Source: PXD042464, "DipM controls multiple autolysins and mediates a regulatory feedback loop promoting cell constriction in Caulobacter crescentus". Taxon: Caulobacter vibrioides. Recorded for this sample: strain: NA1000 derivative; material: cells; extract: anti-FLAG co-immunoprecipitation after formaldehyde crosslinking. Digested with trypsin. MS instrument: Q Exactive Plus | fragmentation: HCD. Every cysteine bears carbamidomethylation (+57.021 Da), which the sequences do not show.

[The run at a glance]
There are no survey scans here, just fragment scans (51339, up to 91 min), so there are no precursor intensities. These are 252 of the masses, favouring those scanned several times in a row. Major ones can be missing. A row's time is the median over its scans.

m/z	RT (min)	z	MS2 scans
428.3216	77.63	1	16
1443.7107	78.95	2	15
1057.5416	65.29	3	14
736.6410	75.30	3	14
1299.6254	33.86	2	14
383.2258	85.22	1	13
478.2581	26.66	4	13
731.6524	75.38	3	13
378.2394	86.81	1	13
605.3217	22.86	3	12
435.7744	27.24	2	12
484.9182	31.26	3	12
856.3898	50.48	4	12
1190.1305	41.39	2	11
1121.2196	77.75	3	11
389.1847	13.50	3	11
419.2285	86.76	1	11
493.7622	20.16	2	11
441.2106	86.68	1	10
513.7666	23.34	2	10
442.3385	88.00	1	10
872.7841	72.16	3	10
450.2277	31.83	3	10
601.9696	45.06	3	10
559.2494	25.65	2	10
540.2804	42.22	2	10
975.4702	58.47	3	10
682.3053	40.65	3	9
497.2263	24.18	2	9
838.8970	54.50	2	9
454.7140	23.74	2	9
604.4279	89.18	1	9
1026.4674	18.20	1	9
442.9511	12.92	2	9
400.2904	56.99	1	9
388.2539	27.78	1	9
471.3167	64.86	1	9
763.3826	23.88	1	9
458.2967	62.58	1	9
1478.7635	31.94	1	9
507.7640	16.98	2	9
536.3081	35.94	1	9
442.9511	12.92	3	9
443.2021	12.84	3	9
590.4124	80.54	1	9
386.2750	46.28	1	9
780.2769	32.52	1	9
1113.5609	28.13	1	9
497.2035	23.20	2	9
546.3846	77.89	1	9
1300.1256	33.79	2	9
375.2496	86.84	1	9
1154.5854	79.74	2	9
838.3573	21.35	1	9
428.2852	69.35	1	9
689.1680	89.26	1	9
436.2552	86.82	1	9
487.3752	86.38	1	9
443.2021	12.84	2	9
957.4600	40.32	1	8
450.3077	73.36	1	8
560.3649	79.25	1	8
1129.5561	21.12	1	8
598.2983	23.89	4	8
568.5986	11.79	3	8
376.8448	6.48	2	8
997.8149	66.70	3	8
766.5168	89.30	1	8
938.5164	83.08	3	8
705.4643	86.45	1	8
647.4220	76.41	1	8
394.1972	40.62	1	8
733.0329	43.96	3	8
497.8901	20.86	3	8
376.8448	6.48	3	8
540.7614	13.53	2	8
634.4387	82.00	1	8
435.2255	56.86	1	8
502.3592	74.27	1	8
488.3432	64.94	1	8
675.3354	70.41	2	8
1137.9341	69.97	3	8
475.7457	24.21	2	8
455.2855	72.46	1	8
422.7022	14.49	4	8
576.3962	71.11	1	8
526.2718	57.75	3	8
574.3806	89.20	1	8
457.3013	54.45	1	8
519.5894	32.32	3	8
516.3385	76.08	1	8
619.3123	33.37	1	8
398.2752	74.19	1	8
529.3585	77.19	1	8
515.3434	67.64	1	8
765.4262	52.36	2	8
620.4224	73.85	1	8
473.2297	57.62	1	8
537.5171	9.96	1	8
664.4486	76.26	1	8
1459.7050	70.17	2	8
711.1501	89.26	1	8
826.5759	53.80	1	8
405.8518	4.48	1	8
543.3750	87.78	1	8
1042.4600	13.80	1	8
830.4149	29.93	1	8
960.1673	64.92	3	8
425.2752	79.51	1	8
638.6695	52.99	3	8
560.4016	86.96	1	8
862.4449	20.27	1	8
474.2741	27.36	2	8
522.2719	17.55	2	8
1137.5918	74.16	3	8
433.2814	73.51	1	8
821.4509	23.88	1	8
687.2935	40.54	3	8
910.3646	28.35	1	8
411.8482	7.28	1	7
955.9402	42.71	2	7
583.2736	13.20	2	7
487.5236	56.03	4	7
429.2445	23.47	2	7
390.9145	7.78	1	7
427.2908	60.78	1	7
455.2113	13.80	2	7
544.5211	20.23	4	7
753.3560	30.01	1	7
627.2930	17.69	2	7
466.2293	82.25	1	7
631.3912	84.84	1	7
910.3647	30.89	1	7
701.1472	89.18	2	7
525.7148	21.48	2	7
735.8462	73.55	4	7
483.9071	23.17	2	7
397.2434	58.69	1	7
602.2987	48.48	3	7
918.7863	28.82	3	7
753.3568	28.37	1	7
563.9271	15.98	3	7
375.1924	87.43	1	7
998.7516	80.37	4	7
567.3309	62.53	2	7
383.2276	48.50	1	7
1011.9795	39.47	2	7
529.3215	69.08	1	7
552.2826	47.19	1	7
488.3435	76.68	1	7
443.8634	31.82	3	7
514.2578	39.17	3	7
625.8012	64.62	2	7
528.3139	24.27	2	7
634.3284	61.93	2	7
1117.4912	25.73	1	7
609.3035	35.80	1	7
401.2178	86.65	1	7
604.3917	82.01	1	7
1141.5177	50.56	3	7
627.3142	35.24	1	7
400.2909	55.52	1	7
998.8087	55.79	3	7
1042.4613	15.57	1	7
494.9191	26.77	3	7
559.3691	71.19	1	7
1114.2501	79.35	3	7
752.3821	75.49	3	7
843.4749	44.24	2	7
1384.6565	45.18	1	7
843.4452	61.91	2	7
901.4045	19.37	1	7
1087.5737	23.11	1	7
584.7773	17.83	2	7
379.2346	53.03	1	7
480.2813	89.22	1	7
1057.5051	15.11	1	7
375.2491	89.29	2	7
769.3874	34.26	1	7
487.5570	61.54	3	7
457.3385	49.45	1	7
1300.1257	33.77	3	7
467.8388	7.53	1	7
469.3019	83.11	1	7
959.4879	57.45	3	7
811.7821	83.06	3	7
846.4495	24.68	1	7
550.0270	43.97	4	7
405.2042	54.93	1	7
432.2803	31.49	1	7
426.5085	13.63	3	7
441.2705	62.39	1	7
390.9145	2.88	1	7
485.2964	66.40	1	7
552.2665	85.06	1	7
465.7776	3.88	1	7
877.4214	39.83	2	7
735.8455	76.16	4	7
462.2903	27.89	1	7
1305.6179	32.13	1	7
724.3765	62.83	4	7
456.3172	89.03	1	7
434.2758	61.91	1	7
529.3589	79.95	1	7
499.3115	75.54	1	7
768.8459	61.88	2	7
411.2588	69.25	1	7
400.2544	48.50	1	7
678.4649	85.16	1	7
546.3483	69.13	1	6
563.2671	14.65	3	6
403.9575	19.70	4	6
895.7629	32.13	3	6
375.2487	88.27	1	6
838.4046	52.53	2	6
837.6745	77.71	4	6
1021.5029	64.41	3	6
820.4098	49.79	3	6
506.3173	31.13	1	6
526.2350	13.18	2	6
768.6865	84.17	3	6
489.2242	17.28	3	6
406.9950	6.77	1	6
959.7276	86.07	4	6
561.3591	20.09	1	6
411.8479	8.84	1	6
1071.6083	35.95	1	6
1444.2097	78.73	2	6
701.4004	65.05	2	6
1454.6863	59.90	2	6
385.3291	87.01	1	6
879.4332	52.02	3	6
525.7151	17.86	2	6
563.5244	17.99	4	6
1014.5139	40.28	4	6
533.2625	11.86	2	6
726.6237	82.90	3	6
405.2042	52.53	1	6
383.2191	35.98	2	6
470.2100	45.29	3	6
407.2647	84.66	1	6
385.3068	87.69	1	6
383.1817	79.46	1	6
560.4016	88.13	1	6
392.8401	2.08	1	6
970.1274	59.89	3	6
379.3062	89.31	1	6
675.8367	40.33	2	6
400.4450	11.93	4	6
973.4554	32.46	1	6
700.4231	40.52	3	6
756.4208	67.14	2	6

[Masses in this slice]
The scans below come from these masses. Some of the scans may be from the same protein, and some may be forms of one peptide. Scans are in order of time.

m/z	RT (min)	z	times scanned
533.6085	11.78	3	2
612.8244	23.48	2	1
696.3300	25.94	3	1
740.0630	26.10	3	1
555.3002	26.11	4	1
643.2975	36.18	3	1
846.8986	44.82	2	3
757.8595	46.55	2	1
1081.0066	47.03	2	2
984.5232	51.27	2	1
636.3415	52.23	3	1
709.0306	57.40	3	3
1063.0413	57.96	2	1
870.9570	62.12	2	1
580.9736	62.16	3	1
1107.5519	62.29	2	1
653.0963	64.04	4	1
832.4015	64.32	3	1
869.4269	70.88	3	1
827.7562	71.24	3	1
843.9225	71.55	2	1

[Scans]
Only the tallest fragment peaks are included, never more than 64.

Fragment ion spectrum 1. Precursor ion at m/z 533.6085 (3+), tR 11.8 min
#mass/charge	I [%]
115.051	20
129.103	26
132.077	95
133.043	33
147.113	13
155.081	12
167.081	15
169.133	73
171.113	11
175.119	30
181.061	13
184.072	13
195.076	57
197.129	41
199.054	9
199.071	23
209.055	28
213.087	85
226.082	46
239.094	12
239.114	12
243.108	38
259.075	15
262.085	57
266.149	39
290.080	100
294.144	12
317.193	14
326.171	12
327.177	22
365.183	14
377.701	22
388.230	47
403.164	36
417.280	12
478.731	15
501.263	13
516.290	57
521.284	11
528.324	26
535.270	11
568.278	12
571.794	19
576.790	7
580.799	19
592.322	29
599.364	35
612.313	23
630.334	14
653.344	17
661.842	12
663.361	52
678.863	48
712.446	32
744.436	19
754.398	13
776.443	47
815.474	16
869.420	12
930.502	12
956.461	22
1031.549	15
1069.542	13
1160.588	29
Matched peaks: 147.113: y1, 417.280: y4, 744.436: y7, 815.474: y8, 930.502: y9, 1031.549: y10, 1160.588: y11, 580.799: y11++, 630.334: y12++, 678.863: y13++, 243.108: b2, 568.278: b5, 129.103: y1-H2O, 571.794: y11-H2O++, 226.082: b2-NH3
Top candidate: NQPVETDAAQQAAKK 0.99
Source protein: Uncharacterized protein (CCNA_03515, A0A0H3CCG4)
Likely co-fragmented peptide: CELAAAM(ox)KR, 2+, precursor 533.26. Ions: 175.119: y1, 290.080: b2, 403.164: b3, 521.284: y4, 592.322: y5, 663.361: y6, 776.443: y7

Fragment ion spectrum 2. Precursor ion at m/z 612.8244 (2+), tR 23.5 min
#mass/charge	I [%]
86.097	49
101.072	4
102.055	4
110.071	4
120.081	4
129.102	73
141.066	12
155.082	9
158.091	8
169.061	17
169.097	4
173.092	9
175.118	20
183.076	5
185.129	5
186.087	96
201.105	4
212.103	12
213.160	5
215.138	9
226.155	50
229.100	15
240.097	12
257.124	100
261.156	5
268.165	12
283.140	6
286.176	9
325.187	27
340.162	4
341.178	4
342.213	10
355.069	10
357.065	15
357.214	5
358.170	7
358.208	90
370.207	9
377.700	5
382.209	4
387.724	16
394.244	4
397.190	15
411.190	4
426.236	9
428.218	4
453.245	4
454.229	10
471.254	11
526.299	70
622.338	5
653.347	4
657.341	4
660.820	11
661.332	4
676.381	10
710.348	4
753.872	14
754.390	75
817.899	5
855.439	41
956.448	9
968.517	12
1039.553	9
Matched peaks: 261.156: y2, 358.208: y3, 526.299: y5, 657.341: y6, 754.390: y7, 377.700: y7++, 855.439: y8, 428.218: y8++, 968.517: y9, 1039.553: y10, 186.087: b2, 257.124: b3, 370.207: b4, 471.254: b5, 341.178: y3-NH3, 169.061: b2-NH3, 240.097: b3-NH3, 453.245: b5-H2O, 454.229: b5-NH3, 158.091: a2, 342.213: a4, 169.097: int. PA, 185.129: int. AL, 201.105: int. PM-CO, 215.138: int. LT, 226.155: int. PK, 229.100: int. PM, 268.165: int. ALT-H2O, 286.176: int. ALT, 394.244: int. PAPK, 397.190: int. PMPA, 622.338: int. PMPAPK, 86.097: imm(L/I)
Top candidate: ANALTPMPAPKN 0.99
Source protein: Phosphate-binding protein (CCNA_01583, A0A0H3C9T4)

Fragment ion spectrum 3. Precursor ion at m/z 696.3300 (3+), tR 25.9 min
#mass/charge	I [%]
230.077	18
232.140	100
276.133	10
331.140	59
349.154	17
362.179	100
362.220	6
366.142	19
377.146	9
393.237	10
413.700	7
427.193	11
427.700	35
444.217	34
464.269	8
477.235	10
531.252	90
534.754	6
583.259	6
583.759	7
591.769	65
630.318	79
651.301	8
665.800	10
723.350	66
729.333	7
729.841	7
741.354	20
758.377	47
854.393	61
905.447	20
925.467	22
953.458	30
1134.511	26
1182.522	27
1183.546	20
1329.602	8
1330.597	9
Matched peaks: 232.140: y2, 444.217: y4, 531.252: y5, 630.318: y6, 758.377: y7, 905.447: y8, 1134.511: y10, 393.237: b3, 464.269: b4, 723.350: b7, 362.179: b7++, 854.393: b8, 427.700: b8++, 953.458: b9, 477.235: b9++, 1182.522: b11, 591.769: b11++, 1329.602: b12, 729.333: b13++, 427.193: y4-NH3, 741.354: y7-NH3, 583.259: b11-NH3++, 925.467: a9, 230.077: int. ND, 276.133: int. FQ, 377.146: int. NDF, 583.759: b11-NH3++ isotope, 729.841: b13++ isotope, 1330.597: b12 isotope
Top candidate: RVHASGDMVNDFQVSPDGR 0.99
Source protein: TolB protein (CCNA_00115, A0A0H3C2S9)

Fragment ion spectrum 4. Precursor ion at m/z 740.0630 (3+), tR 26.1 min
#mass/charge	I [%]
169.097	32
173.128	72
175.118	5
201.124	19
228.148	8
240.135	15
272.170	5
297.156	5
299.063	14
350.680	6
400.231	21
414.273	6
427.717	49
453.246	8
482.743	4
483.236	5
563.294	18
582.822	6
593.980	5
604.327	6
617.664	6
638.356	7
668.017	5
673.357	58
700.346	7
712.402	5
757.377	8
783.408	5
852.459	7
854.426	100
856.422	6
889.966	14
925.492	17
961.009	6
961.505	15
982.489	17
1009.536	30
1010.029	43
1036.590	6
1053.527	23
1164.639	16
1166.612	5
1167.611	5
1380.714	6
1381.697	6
Matched peaks: 175.118: y1, 272.170: y2, 400.231: y4, 563.294: y5, 700.346: y6, 350.680: y6++, 757.377: y7, 854.426: y8, 427.717: y8++, 982.489: y9, 1053.527: y10, 1166.612: y11, 1380.714: y13, 783.408: y15++, 889.966: y18++, 925.492: y19++, 961.009: y20++, 1009.536: y21++, 673.357: y21+++, 201.124: b2, 483.236: y9-NH3++, 852.459: y17-H2O++, 173.128: a2, 169.097: int. PA, 240.135: int. PAA, 297.156: int. AQP, 453.246: int. PAAGGV, 1010.029: y21++ isotope, 1167.611: y11 isotope
Top candidate: TVPAAGGVGKDVIAQPGHYGAPR 0.99
Source protein: TolB protein (CCNA_00115, A0A0H3C2S9)

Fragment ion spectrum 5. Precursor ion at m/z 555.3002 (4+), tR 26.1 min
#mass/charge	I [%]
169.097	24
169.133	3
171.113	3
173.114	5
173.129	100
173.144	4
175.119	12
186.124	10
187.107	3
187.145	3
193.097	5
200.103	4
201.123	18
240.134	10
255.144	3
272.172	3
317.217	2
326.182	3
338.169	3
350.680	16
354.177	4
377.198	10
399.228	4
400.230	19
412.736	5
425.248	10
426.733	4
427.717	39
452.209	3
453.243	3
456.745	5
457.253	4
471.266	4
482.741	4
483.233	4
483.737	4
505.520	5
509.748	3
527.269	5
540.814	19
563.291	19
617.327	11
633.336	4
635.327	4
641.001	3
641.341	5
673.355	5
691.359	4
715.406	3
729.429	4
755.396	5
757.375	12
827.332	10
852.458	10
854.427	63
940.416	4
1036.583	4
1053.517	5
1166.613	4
The same neutral mass as scan 4, at another charge and at about the same time. Shared peaks include that scan's y5, y6++, y7, y8, y8++, y10, y11 and y21+++.
Matched peaks: 175.119: y1, 272.172: y2, 400.230: y4, 563.291: y5, 350.680: y6++, 757.375: y7, 854.427: y8, 427.717: y8++, 1053.517: y10, 527.269: y10++, 1166.613: y11, 633.336: y12++, 617.327: y19+++, 641.001: y20+++, 673.355: y21+++, 201.123: b2, 255.144: y2-NH3, 326.182: y3-NH3, 483.233: y9-NH3++, 852.458: y17-H2O++, 173.129: a2, 169.097: int. PA, 186.124: int. GK, 200.103: int. AQ, 240.134: int. PAA, 354.177: int. AQPG, 453.243: int. PAAGGV, 483.737: y9-NH3++ isotope, 641.341: y20+++ isotope
Top candidate: TVPAAGGVGKDVIAQPGHYGAPR 0.99
Source protein: TolB protein (CCNA_00115, A0A0H3C2S9)

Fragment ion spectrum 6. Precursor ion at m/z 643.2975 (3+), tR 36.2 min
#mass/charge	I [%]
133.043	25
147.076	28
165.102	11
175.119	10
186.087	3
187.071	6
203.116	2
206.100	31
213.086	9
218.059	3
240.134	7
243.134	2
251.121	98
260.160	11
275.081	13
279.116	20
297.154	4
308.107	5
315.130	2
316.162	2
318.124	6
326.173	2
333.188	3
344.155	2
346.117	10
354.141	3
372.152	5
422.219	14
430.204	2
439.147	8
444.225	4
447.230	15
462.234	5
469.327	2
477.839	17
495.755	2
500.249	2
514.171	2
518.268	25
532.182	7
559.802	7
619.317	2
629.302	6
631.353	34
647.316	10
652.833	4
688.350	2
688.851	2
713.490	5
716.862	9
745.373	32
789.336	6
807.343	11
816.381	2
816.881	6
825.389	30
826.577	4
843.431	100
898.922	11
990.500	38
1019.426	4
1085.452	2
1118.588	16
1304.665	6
Matched peaks: 175.119: y1, 333.188: y3, 447.230: y4, 518.268: y5, 631.353: y6, 843.431: y8, 422.219: y8++, 990.500: y9, 495.755: y9++, 1118.588: y10, 559.802: y10++, 1304.665: y12, 652.833: y12++, 688.350: y13++, 716.862: y14++, 745.373: y15++, 825.389: y16++, 898.922: y17++, 279.116: b2, 439.147: b3, 1085.452: b10, 316.162: y3-NH3, 430.204: y4-NH3, 816.381: y16-H2O++, 816.881: y16-NH3++, 251.121: a2, 186.087: int. AN, 187.071: int. GE, 213.086: int. PD, 218.059: int. CG, 275.081: int. CGG, 308.107: int. FC, 315.130: int. GAGE, 326.173: int. PDI, 344.155: int. ANAS, 346.117: int. CGGA, 462.234: int. GEKF, 133.043: imm(C(cam)), 688.851: y13++ isotope
Top candidate: MFCGGAGEKFPDIANASR 0.99
Source protein: Phosphate-binding protein (CCNA_01583, A0A0H3C9T4)

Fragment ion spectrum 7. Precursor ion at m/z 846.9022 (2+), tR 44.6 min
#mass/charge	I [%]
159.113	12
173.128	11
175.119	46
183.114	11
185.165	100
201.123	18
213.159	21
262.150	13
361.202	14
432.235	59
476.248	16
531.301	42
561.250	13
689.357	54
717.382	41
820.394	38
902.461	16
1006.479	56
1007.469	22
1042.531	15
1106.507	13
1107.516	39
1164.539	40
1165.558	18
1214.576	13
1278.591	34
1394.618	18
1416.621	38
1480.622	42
Matched peaks: 175.119: y1, 262.150: y2, 476.248: y4, 689.357: y6, 820.394: y7, 1006.479: y8, 1107.516: y9, 1164.539: y10, 1278.591: y11, 201.123: b2, 183.114: b2-H2O, 173.128: a2
Top candidate: ISVDNGTWMNVDVSR 0.99
Source protein: TolB protein (CCNA_00115, A0A0H3C2S9)
Likely co-fragmented peptide: IVSDGNGM(ox)NAWVAWR, 2+, precursor 846.40. Ions: 213.159: b2, 432.235: y3, 531.301: y4, 717.382: y5, 902.461: y7

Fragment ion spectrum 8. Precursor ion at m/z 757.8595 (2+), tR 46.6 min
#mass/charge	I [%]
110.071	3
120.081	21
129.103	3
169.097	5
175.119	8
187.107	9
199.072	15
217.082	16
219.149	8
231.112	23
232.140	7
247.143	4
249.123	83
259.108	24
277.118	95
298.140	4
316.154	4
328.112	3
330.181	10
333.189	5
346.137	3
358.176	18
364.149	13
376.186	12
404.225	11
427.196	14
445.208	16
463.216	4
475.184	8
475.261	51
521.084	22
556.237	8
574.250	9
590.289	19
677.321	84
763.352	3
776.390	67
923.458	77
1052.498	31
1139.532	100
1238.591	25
Matched peaks: 175.119: y1, 232.140: y2, 333.189: y3, 404.225: y4, 475.261: y5, 590.289: y6, 677.321: y7, 776.390: y8, 923.458: y9, 1052.498: y10, 1139.532: y11, 1238.591: y12, 277.118: b2, 376.186: b3, 463.216: b4, 259.108: b2-H2O, 358.176: b3-H2O, 445.208: b4-H2O, 574.250: b5-H2O, 249.123: a2, 169.097: int. VS-H2O, 187.107: int. VS, 199.072: int. SE-H2O, 217.082: int. SE, 219.149: int. FV-CO, 247.143: int. FV, 346.137: int. SEF-H2O, 364.149: int. SEF, 120.081: imm(F)
Top candidate: EFVSEFVSDAATGR 0.99
Source protein: Phosphate-binding protein (CCNA_01583, A0A0H3C9T4)

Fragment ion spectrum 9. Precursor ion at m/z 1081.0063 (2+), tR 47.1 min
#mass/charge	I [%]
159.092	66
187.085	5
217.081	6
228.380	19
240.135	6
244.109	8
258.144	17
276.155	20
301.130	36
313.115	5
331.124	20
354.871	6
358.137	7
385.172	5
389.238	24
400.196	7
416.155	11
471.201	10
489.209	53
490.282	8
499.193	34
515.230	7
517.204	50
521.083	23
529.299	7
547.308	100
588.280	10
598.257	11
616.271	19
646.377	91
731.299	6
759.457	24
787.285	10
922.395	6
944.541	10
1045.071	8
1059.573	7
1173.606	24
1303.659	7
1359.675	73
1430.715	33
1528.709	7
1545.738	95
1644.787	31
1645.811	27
Matched peaks: 276.155: y2, 389.238: y3, 490.282: y4, 547.308: y5, 646.377: y6, 759.457: y7, 944.541: y9, 1059.573: y10, 1173.606: y11, 1359.675: y13, 1430.715: y14, 1545.738: y15, 1644.787: y16, 217.081: b2, 331.124: b4, 517.204: b5, 616.271: b6, 731.299: b7, 258.144: y2-H2O, 529.299: y5-H2O, 1528.709: y15-NH3, 313.115: b4-H2O, 499.193: b5-H2O, 598.257: b6-H2O, 489.209: a5, 588.280: a6, 244.109: int. GW, 301.130: int. GGW, 400.196: int. GGWV, 416.155: int. DGGW, 159.092: imm(W)
Top candidate: TDGGWVDAGENDNAIVGTIEK 0.99
Source protein: Phosphate-binding protein (CCNA_01583, A0A0H3C9T4)

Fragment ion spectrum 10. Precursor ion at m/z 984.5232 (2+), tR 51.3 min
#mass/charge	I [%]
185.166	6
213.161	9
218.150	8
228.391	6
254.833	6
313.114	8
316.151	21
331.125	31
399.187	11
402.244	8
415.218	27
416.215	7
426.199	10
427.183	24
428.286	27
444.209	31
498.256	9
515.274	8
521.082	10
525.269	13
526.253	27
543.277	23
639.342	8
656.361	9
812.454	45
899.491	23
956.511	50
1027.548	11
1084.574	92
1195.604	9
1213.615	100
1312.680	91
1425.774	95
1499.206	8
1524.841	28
Matched peaks: 402.244: y3, 812.454: y7, 899.491: y8, 956.511: y9, 1027.548: y10, 1084.574: y11, 1213.615: y12, 1312.680: y13, 1425.774: y14, 1524.841: y15, 331.125: b3, 444.209: b4, 543.277: b5, 656.361: b6, 1195.604: y12-H2O, 313.114: b3-H2O, 426.199: b4-H2O, 427.183: b4-NH3, 525.269: b5-H2O, 526.253: b5-NH3, 639.342: b6-NH3, 416.215: a4, 185.166: int. LV-CO, 213.161: int. LV, 316.151: int. SDL, 415.218: int. SDLV
Top candidate: QSDLVIVEGAGSPAEINLR 0.99
Source protein: Cobyric acid synthase (cobQ, A0A0H3C8A6)

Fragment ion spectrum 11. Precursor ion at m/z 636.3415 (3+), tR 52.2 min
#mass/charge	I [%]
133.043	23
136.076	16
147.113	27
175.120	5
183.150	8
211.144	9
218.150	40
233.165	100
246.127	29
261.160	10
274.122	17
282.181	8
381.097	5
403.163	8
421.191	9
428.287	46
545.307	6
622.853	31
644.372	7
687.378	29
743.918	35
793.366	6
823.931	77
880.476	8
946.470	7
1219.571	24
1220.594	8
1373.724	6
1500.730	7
Matched peaks: 147.113: y1, 218.150: y2, 428.287: y4, 622.853: y11++, 687.378: y12++, 743.918: y13++, 823.931: y14++, 880.476: y15++, 261.160: b2, 421.191: b3, 233.165: a2, 183.150: int. PL-CO, 211.144: int. PL, 246.127: int. LC-CO, 274.122: int. LC, 282.181: int. PLA, 403.163: int. CLE, 133.043: imm(C(cam))
Top candidate: FLCLEFSRPVTEPLAK 0.99
Source protein: Ubiquinone/menaquinone biosynthesis C-methyltransferase UbiE (ubiE, B8GVY5)

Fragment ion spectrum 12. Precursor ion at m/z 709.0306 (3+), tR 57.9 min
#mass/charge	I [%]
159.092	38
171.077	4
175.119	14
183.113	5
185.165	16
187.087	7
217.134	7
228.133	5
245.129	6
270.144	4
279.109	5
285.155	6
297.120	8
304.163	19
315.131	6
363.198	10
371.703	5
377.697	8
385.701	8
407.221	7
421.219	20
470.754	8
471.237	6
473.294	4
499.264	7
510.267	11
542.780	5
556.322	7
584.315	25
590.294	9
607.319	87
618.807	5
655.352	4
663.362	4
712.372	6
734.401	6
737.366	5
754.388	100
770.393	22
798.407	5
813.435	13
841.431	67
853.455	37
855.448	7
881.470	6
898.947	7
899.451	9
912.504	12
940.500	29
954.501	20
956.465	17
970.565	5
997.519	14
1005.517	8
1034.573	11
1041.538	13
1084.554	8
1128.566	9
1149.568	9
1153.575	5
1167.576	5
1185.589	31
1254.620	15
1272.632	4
Matched peaks: 175.119: y1, 363.198: y3, 510.267: y4, 607.319: y5, 304.163: y5++, 754.388: y6, 377.697: y6++, 853.455: y7, 954.501: y8, 1041.538: y9, 1128.566: y10, 1185.589: y11, 584.315: b5, 770.393: b6, 385.701: b6++, 841.431: b7, 421.219: b7++, 940.500: b8, 470.754: b8++, 997.519: b9, 499.264: b9++, 1084.554: b10, 542.780: b10++, 1272.632: b12, 590.294: y5-NH3, 737.366: y6-NH3, 1167.576: y11-H2O, 1153.575: b11-H2O, 1254.620: b12-H2O, 556.322: a5, 813.435: a7, 912.504: a8, 217.134: int. FP-CO, 228.133: int. AVG, 245.129: int. FP, 159.092: imm(W)
Top candidate: ARDQIWAVGSSTVFPFSTR 0.99
Source protein: Phosphate-binding protein (CCNA_01583, A0A0H3C9T4)

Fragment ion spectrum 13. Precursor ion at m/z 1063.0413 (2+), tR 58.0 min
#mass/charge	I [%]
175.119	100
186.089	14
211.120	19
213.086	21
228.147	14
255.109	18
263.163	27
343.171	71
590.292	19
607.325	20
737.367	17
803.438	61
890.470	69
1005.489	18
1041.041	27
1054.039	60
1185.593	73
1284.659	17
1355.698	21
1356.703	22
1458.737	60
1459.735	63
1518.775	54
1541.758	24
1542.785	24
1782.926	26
Same neutral mass as scan 12, at another charge and at about the same time. The peaks in common include that scan's y1, y5 and y11.
Matched peaks: 175.119: y1, 607.325: y5, 1185.593: y11, 1284.659: y12, 1355.698: y13, 1541.758: y14, 1782.926: y16, 228.147: b2, 343.171: b3, 1518.775: b14, 590.292: y5-NH3, 737.367: y6-NH3, 211.120: b2-NH3, 1054.039: precursor-H2O++, 1356.703: y13 isotope
Top candidate: ARDQIWAVGSSTVFPFSTR 0.90
Source protein: Phosphate-binding protein (CCNA_01583, A0A0H3C9T4)

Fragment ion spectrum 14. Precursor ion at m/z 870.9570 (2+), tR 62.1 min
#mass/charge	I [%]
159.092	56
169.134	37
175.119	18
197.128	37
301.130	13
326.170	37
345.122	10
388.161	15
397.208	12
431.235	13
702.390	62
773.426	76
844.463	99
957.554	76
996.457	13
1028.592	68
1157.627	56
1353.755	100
Matched peaks: 175.119: y1, 431.235: y4, 702.390: y7, 773.426: y8, 844.463: y9, 957.554: y10, 1028.592: y11, 1157.627: y12, 1353.755: y14, 301.130: b3, 388.161: b4, 169.134: int. PV-CO, 197.128: int. PV, 326.170: int. PVE, 397.208: int. PVEA, 159.092: imm(W)
Top candidate: GGWSPVEALAAGTINAAR 0.99
Source protein: TolB protein (CCNA_00115, A0A0H3C2S9)

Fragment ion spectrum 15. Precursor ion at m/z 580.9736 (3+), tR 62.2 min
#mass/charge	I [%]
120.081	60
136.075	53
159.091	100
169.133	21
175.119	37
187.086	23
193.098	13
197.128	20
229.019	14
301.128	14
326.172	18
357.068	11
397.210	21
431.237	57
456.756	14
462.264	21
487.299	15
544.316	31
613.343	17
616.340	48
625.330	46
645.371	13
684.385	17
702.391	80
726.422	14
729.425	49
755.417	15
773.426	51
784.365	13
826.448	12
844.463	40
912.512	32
Same neutral mass as scan 14, in a different charge state and at about the same time. Recurring here: that scan's b3, y1, y4, y7, y8 and y9.
Matched peaks: 175.119: y1, 431.237: y4, 544.316: y5, 645.371: y6, 702.391: y7, 773.426: y8, 844.463: y9, 301.128: b3, 784.365: b8, 684.385: y7-H2O, 755.417: y8-H2O, 826.448: y9-H2O, 169.133: int. PV-CO, 197.128: int. PV, 326.172: int. PVE, 397.210: int. PVEA, 159.091: imm(W)
Top candidate: GGWSPVEALAAGTINAAR 0.99
Source protein: TolB protein (CCNA_00115, A0A0H3C2S9)
Likely co-fragmented peptide: RNLTGAINAVIEAAGLR, 3+, precursor 580.34. Ions: 487.299: y5, 613.343: b6, 616.340: y6, 726.422: b7, 729.425: y7

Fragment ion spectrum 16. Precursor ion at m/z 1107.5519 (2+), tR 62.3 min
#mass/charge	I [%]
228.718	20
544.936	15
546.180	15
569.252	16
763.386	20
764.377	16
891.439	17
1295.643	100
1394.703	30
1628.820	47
Matched peaks: 763.386: y8, 891.439: y9, 1295.643: y13, 1394.703: y14, 1628.820: y16, 569.252: b6-NH3
Top candidate: ADLTNASFVGAYLQGANFAGAR 0.60
Source protein: Pentapeptide repeat protein (CCNA_01967, A0A0H3C9J2), if the peptide is right

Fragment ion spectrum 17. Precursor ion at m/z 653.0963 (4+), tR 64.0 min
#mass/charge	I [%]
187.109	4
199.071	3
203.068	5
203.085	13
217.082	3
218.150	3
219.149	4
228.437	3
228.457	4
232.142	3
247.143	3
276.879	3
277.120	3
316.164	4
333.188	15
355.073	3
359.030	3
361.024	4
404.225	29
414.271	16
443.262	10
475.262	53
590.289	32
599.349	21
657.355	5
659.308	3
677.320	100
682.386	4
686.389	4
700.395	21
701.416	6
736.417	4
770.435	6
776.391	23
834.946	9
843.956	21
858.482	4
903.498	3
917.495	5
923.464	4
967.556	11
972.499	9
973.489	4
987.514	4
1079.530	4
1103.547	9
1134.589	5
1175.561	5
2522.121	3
Relative to scan 8, this peptide measures about 1094.65 Da heavier. Recurring here: that scan's y2, y3, y4, y5, y6, y7, y8 and y9.
Matched peaks: 232.142: y2, 333.188: y3, 404.225: y4, 475.262: y5, 590.289: y6, 677.320: y7, 776.391: y8, 923.464: y9, 443.262: b4, 599.349: b6, 700.395: b7, 967.556: b10, 686.389: b13++, 843.956: b16++, 917.495: b17++, 316.164: y3-NH3, 659.308: y7-H2O, 682.386: b7-H2O, 770.435: b15-H2O++, 834.946: b16-H2O++, 187.109: int. VS, 199.071: int. SE-H2O, 203.068: int. SD, 217.082: int. SE, 219.149: int. FV-CO, 247.143: int. FV, 277.120: int. EF
Top candidate: KSQVGVTPGLKEFVSEFVSDAATGR 0.99
Source protein: Phosphate-binding protein (CCNA_01583, A0A0H3C9T4)
Likely co-fragmented peptide: MAMDSLQDPVAK, 2+, precursor 653.31. Ions: 203.085: b2, 218.150: y2, 414.271: y4, 657.355: y6, 972.499: y9, 1103.547: y10

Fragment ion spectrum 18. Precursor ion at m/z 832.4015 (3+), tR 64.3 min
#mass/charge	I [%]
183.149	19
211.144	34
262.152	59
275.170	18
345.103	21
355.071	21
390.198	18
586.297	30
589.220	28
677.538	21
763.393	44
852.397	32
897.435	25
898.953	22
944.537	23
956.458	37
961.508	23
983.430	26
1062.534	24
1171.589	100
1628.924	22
Matched peaks: 275.170: y2, 390.198: y3, 1171.589: y11, 586.297: y11++, 852.397: b7, 983.430: b8, 589.220: b5-NH3
Top candidate: QNYEAFVMPLMPGTQEVAVDQK 0.60
Source protein: TolB protein (CCNA_00115, A0A0H3C2S9), if the peptide is right

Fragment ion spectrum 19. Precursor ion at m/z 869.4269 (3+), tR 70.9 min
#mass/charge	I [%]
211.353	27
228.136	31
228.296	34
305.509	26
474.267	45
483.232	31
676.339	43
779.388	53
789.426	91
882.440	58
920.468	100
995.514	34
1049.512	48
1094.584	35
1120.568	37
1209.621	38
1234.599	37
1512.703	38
Matched peaks: 474.267: y4, 676.339: y6, 789.426: y7, 920.468: y8, 1049.512: y9, 1120.568: y10, 1234.599: y11, 1512.703: y13, 483.232: b5, 882.440: b9, 995.514: b10, 1094.584: b11, 1209.621: b12, 779.388: b15++, 228.136: int. IN
Top candidate: RGGPDATINIVDYNAEMIMAGIER 0.99
Source protein: Ubiquinone/menaquinone biosynthesis C-methyltransferase UbiE (ubiE, B8GVY5)

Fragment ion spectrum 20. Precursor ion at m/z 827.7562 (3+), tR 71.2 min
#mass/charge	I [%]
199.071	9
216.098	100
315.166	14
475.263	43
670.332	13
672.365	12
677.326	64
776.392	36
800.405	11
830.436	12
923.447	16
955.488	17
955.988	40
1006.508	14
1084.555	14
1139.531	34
Against scan 17, this peptide measures about 128.11 Da lighter. Recurring here: scan 17's y5, y7 and y8.
Matched peaks: 475.263: y5, 677.326: y7, 776.392: y8, 1139.531: y11, 955.488: y18++, 216.098: b2, 315.166: b3, 199.071: b2-NH3
Top candidate: SQVGVTPGLKEFVSEFVSDAATGR 0.90
Source protein: Phosphate-binding protein (CCNA_01583, A0A0H3C9T4)

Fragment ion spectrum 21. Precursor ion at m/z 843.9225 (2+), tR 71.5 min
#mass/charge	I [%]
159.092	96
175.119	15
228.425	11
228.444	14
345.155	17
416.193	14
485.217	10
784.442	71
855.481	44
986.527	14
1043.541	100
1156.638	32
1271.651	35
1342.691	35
Matched peaks: 175.119: y1, 784.442: y7, 855.481: y8, 986.527: y9, 1043.541: y10, 1156.638: y11, 1271.651: y12, 1342.691: y13, 345.155: b3, 416.193: b4, 159.092: imm(W)
Top candidate: TGWADLGMAPWLAAAR 0.99
Source protein: Cobyric acid synthase (cobQ, A0A0H3C8A6)

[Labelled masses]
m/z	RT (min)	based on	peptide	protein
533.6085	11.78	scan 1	NQPVETDAAQQAAKK	Uncharacterized protein (A0A0H3CCG4)
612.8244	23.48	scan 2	ANALTPMPAPKN	Phosphate-binding protein (A0A0H3C9T4)
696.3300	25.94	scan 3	RVHASGDMVNDFQVSPDGR	TolB protein (A0A0H3C2S9)
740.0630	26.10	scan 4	TVPAAGGVGKDVIAQPGHYGAPR	TolB protein (A0A0H3C2S9)
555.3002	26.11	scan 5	TVPAAGGVGKDVIAQPGHYGAPR	TolB protein (A0A0H3C2S9)
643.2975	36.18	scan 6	MFCGGAGEKFPDIANASR	Phosphate-binding protein (A0A0H3C9T4)
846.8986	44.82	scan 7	ISVDNGTWMNVDVSR	TolB protein (A0A0H3C2S9)
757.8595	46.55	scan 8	EFVSEFVSDAATGR	Phosphate-binding protein (A0A0H3C9T4)
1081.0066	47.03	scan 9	TDGGWVDAGENDNAIVGTIEK	Phosphate-binding protein (A0A0H3C9T4)
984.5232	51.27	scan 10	QSDLVIVEGAGSPAEINLR	cobQ
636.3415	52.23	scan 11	FLCLEFSRPVTEPLAK	ubiE
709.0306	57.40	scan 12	ARDQIWAVGSSTVFPFSTR	Phosphate-binding protein (A0A0H3C9T4)
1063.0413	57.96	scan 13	ARDQIWAVGSSTVFPFSTR	Phosphate-binding protein (A0A0H3C9T4)
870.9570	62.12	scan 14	GGWSPVEALAAGTINAAR	TolB protein (A0A0H3C2S9)
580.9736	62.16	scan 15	GGWSPVEALAAGTINAAR	TolB protein (A0A0H3C2S9)
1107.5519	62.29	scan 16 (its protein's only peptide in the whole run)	ADLTNASFVGAYLQGANFAGAR (uncertain)	Pentapeptide repeat protein (A0A0H3C9J2), if the peptide is right (rests on one peptide)
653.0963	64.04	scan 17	KSQVGVTPGLKEFVSEFVSDAATGR	Phosphate-binding protein (A0A0H3C9T4)
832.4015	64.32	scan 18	QNYEAFVMPLMPGTQEVAVDQK (uncertain)	TolB protein (A0A0H3C2S9), if the peptide is right
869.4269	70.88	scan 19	RGGPDATINIVDYNAEMIMAGIER	ubiE
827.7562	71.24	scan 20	SQVGVTPGLKEFVSEFVSDAATGR	Phosphate-binding protein (A0A0H3C9T4)
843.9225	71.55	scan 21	TGWADLGMAPWLAAAR	cobQ

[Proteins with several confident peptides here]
- Scans 2, 6, 8, 9, 12, 13, 17 and 20: 7 peptides of Phosphate-binding protein (CCNA_01583, A0A0H3C9T4). These scans cover residues 23-41, 68-85, 215-235, 287-311 and 335-346 of its 346 residues.
- Scans 3, 4, 5, 7, 14 and 15: 4 peptides of TolB protein (CCNA_00115, A0A0H3C2S9). These scans cover residues 61-75, 451-473, 554-572 and 1005-1022 of its 1109 residues. Scan 18 may belong here too.
- Scans 10 and 21: 2 peptides of Cobyric acid synthase (cobQ, A0A0H3C8A6). These scans cover residues 124-142 and 215-230 of its 484 residues.
- Scans 11 and 19: 2 peptides of Ubiquinone/menaquinone biosynthesis C-methyltransferase UbiE (ubiE, B8GVY5). These scans cover residues 89-112 and 167-182 of its 252 residues.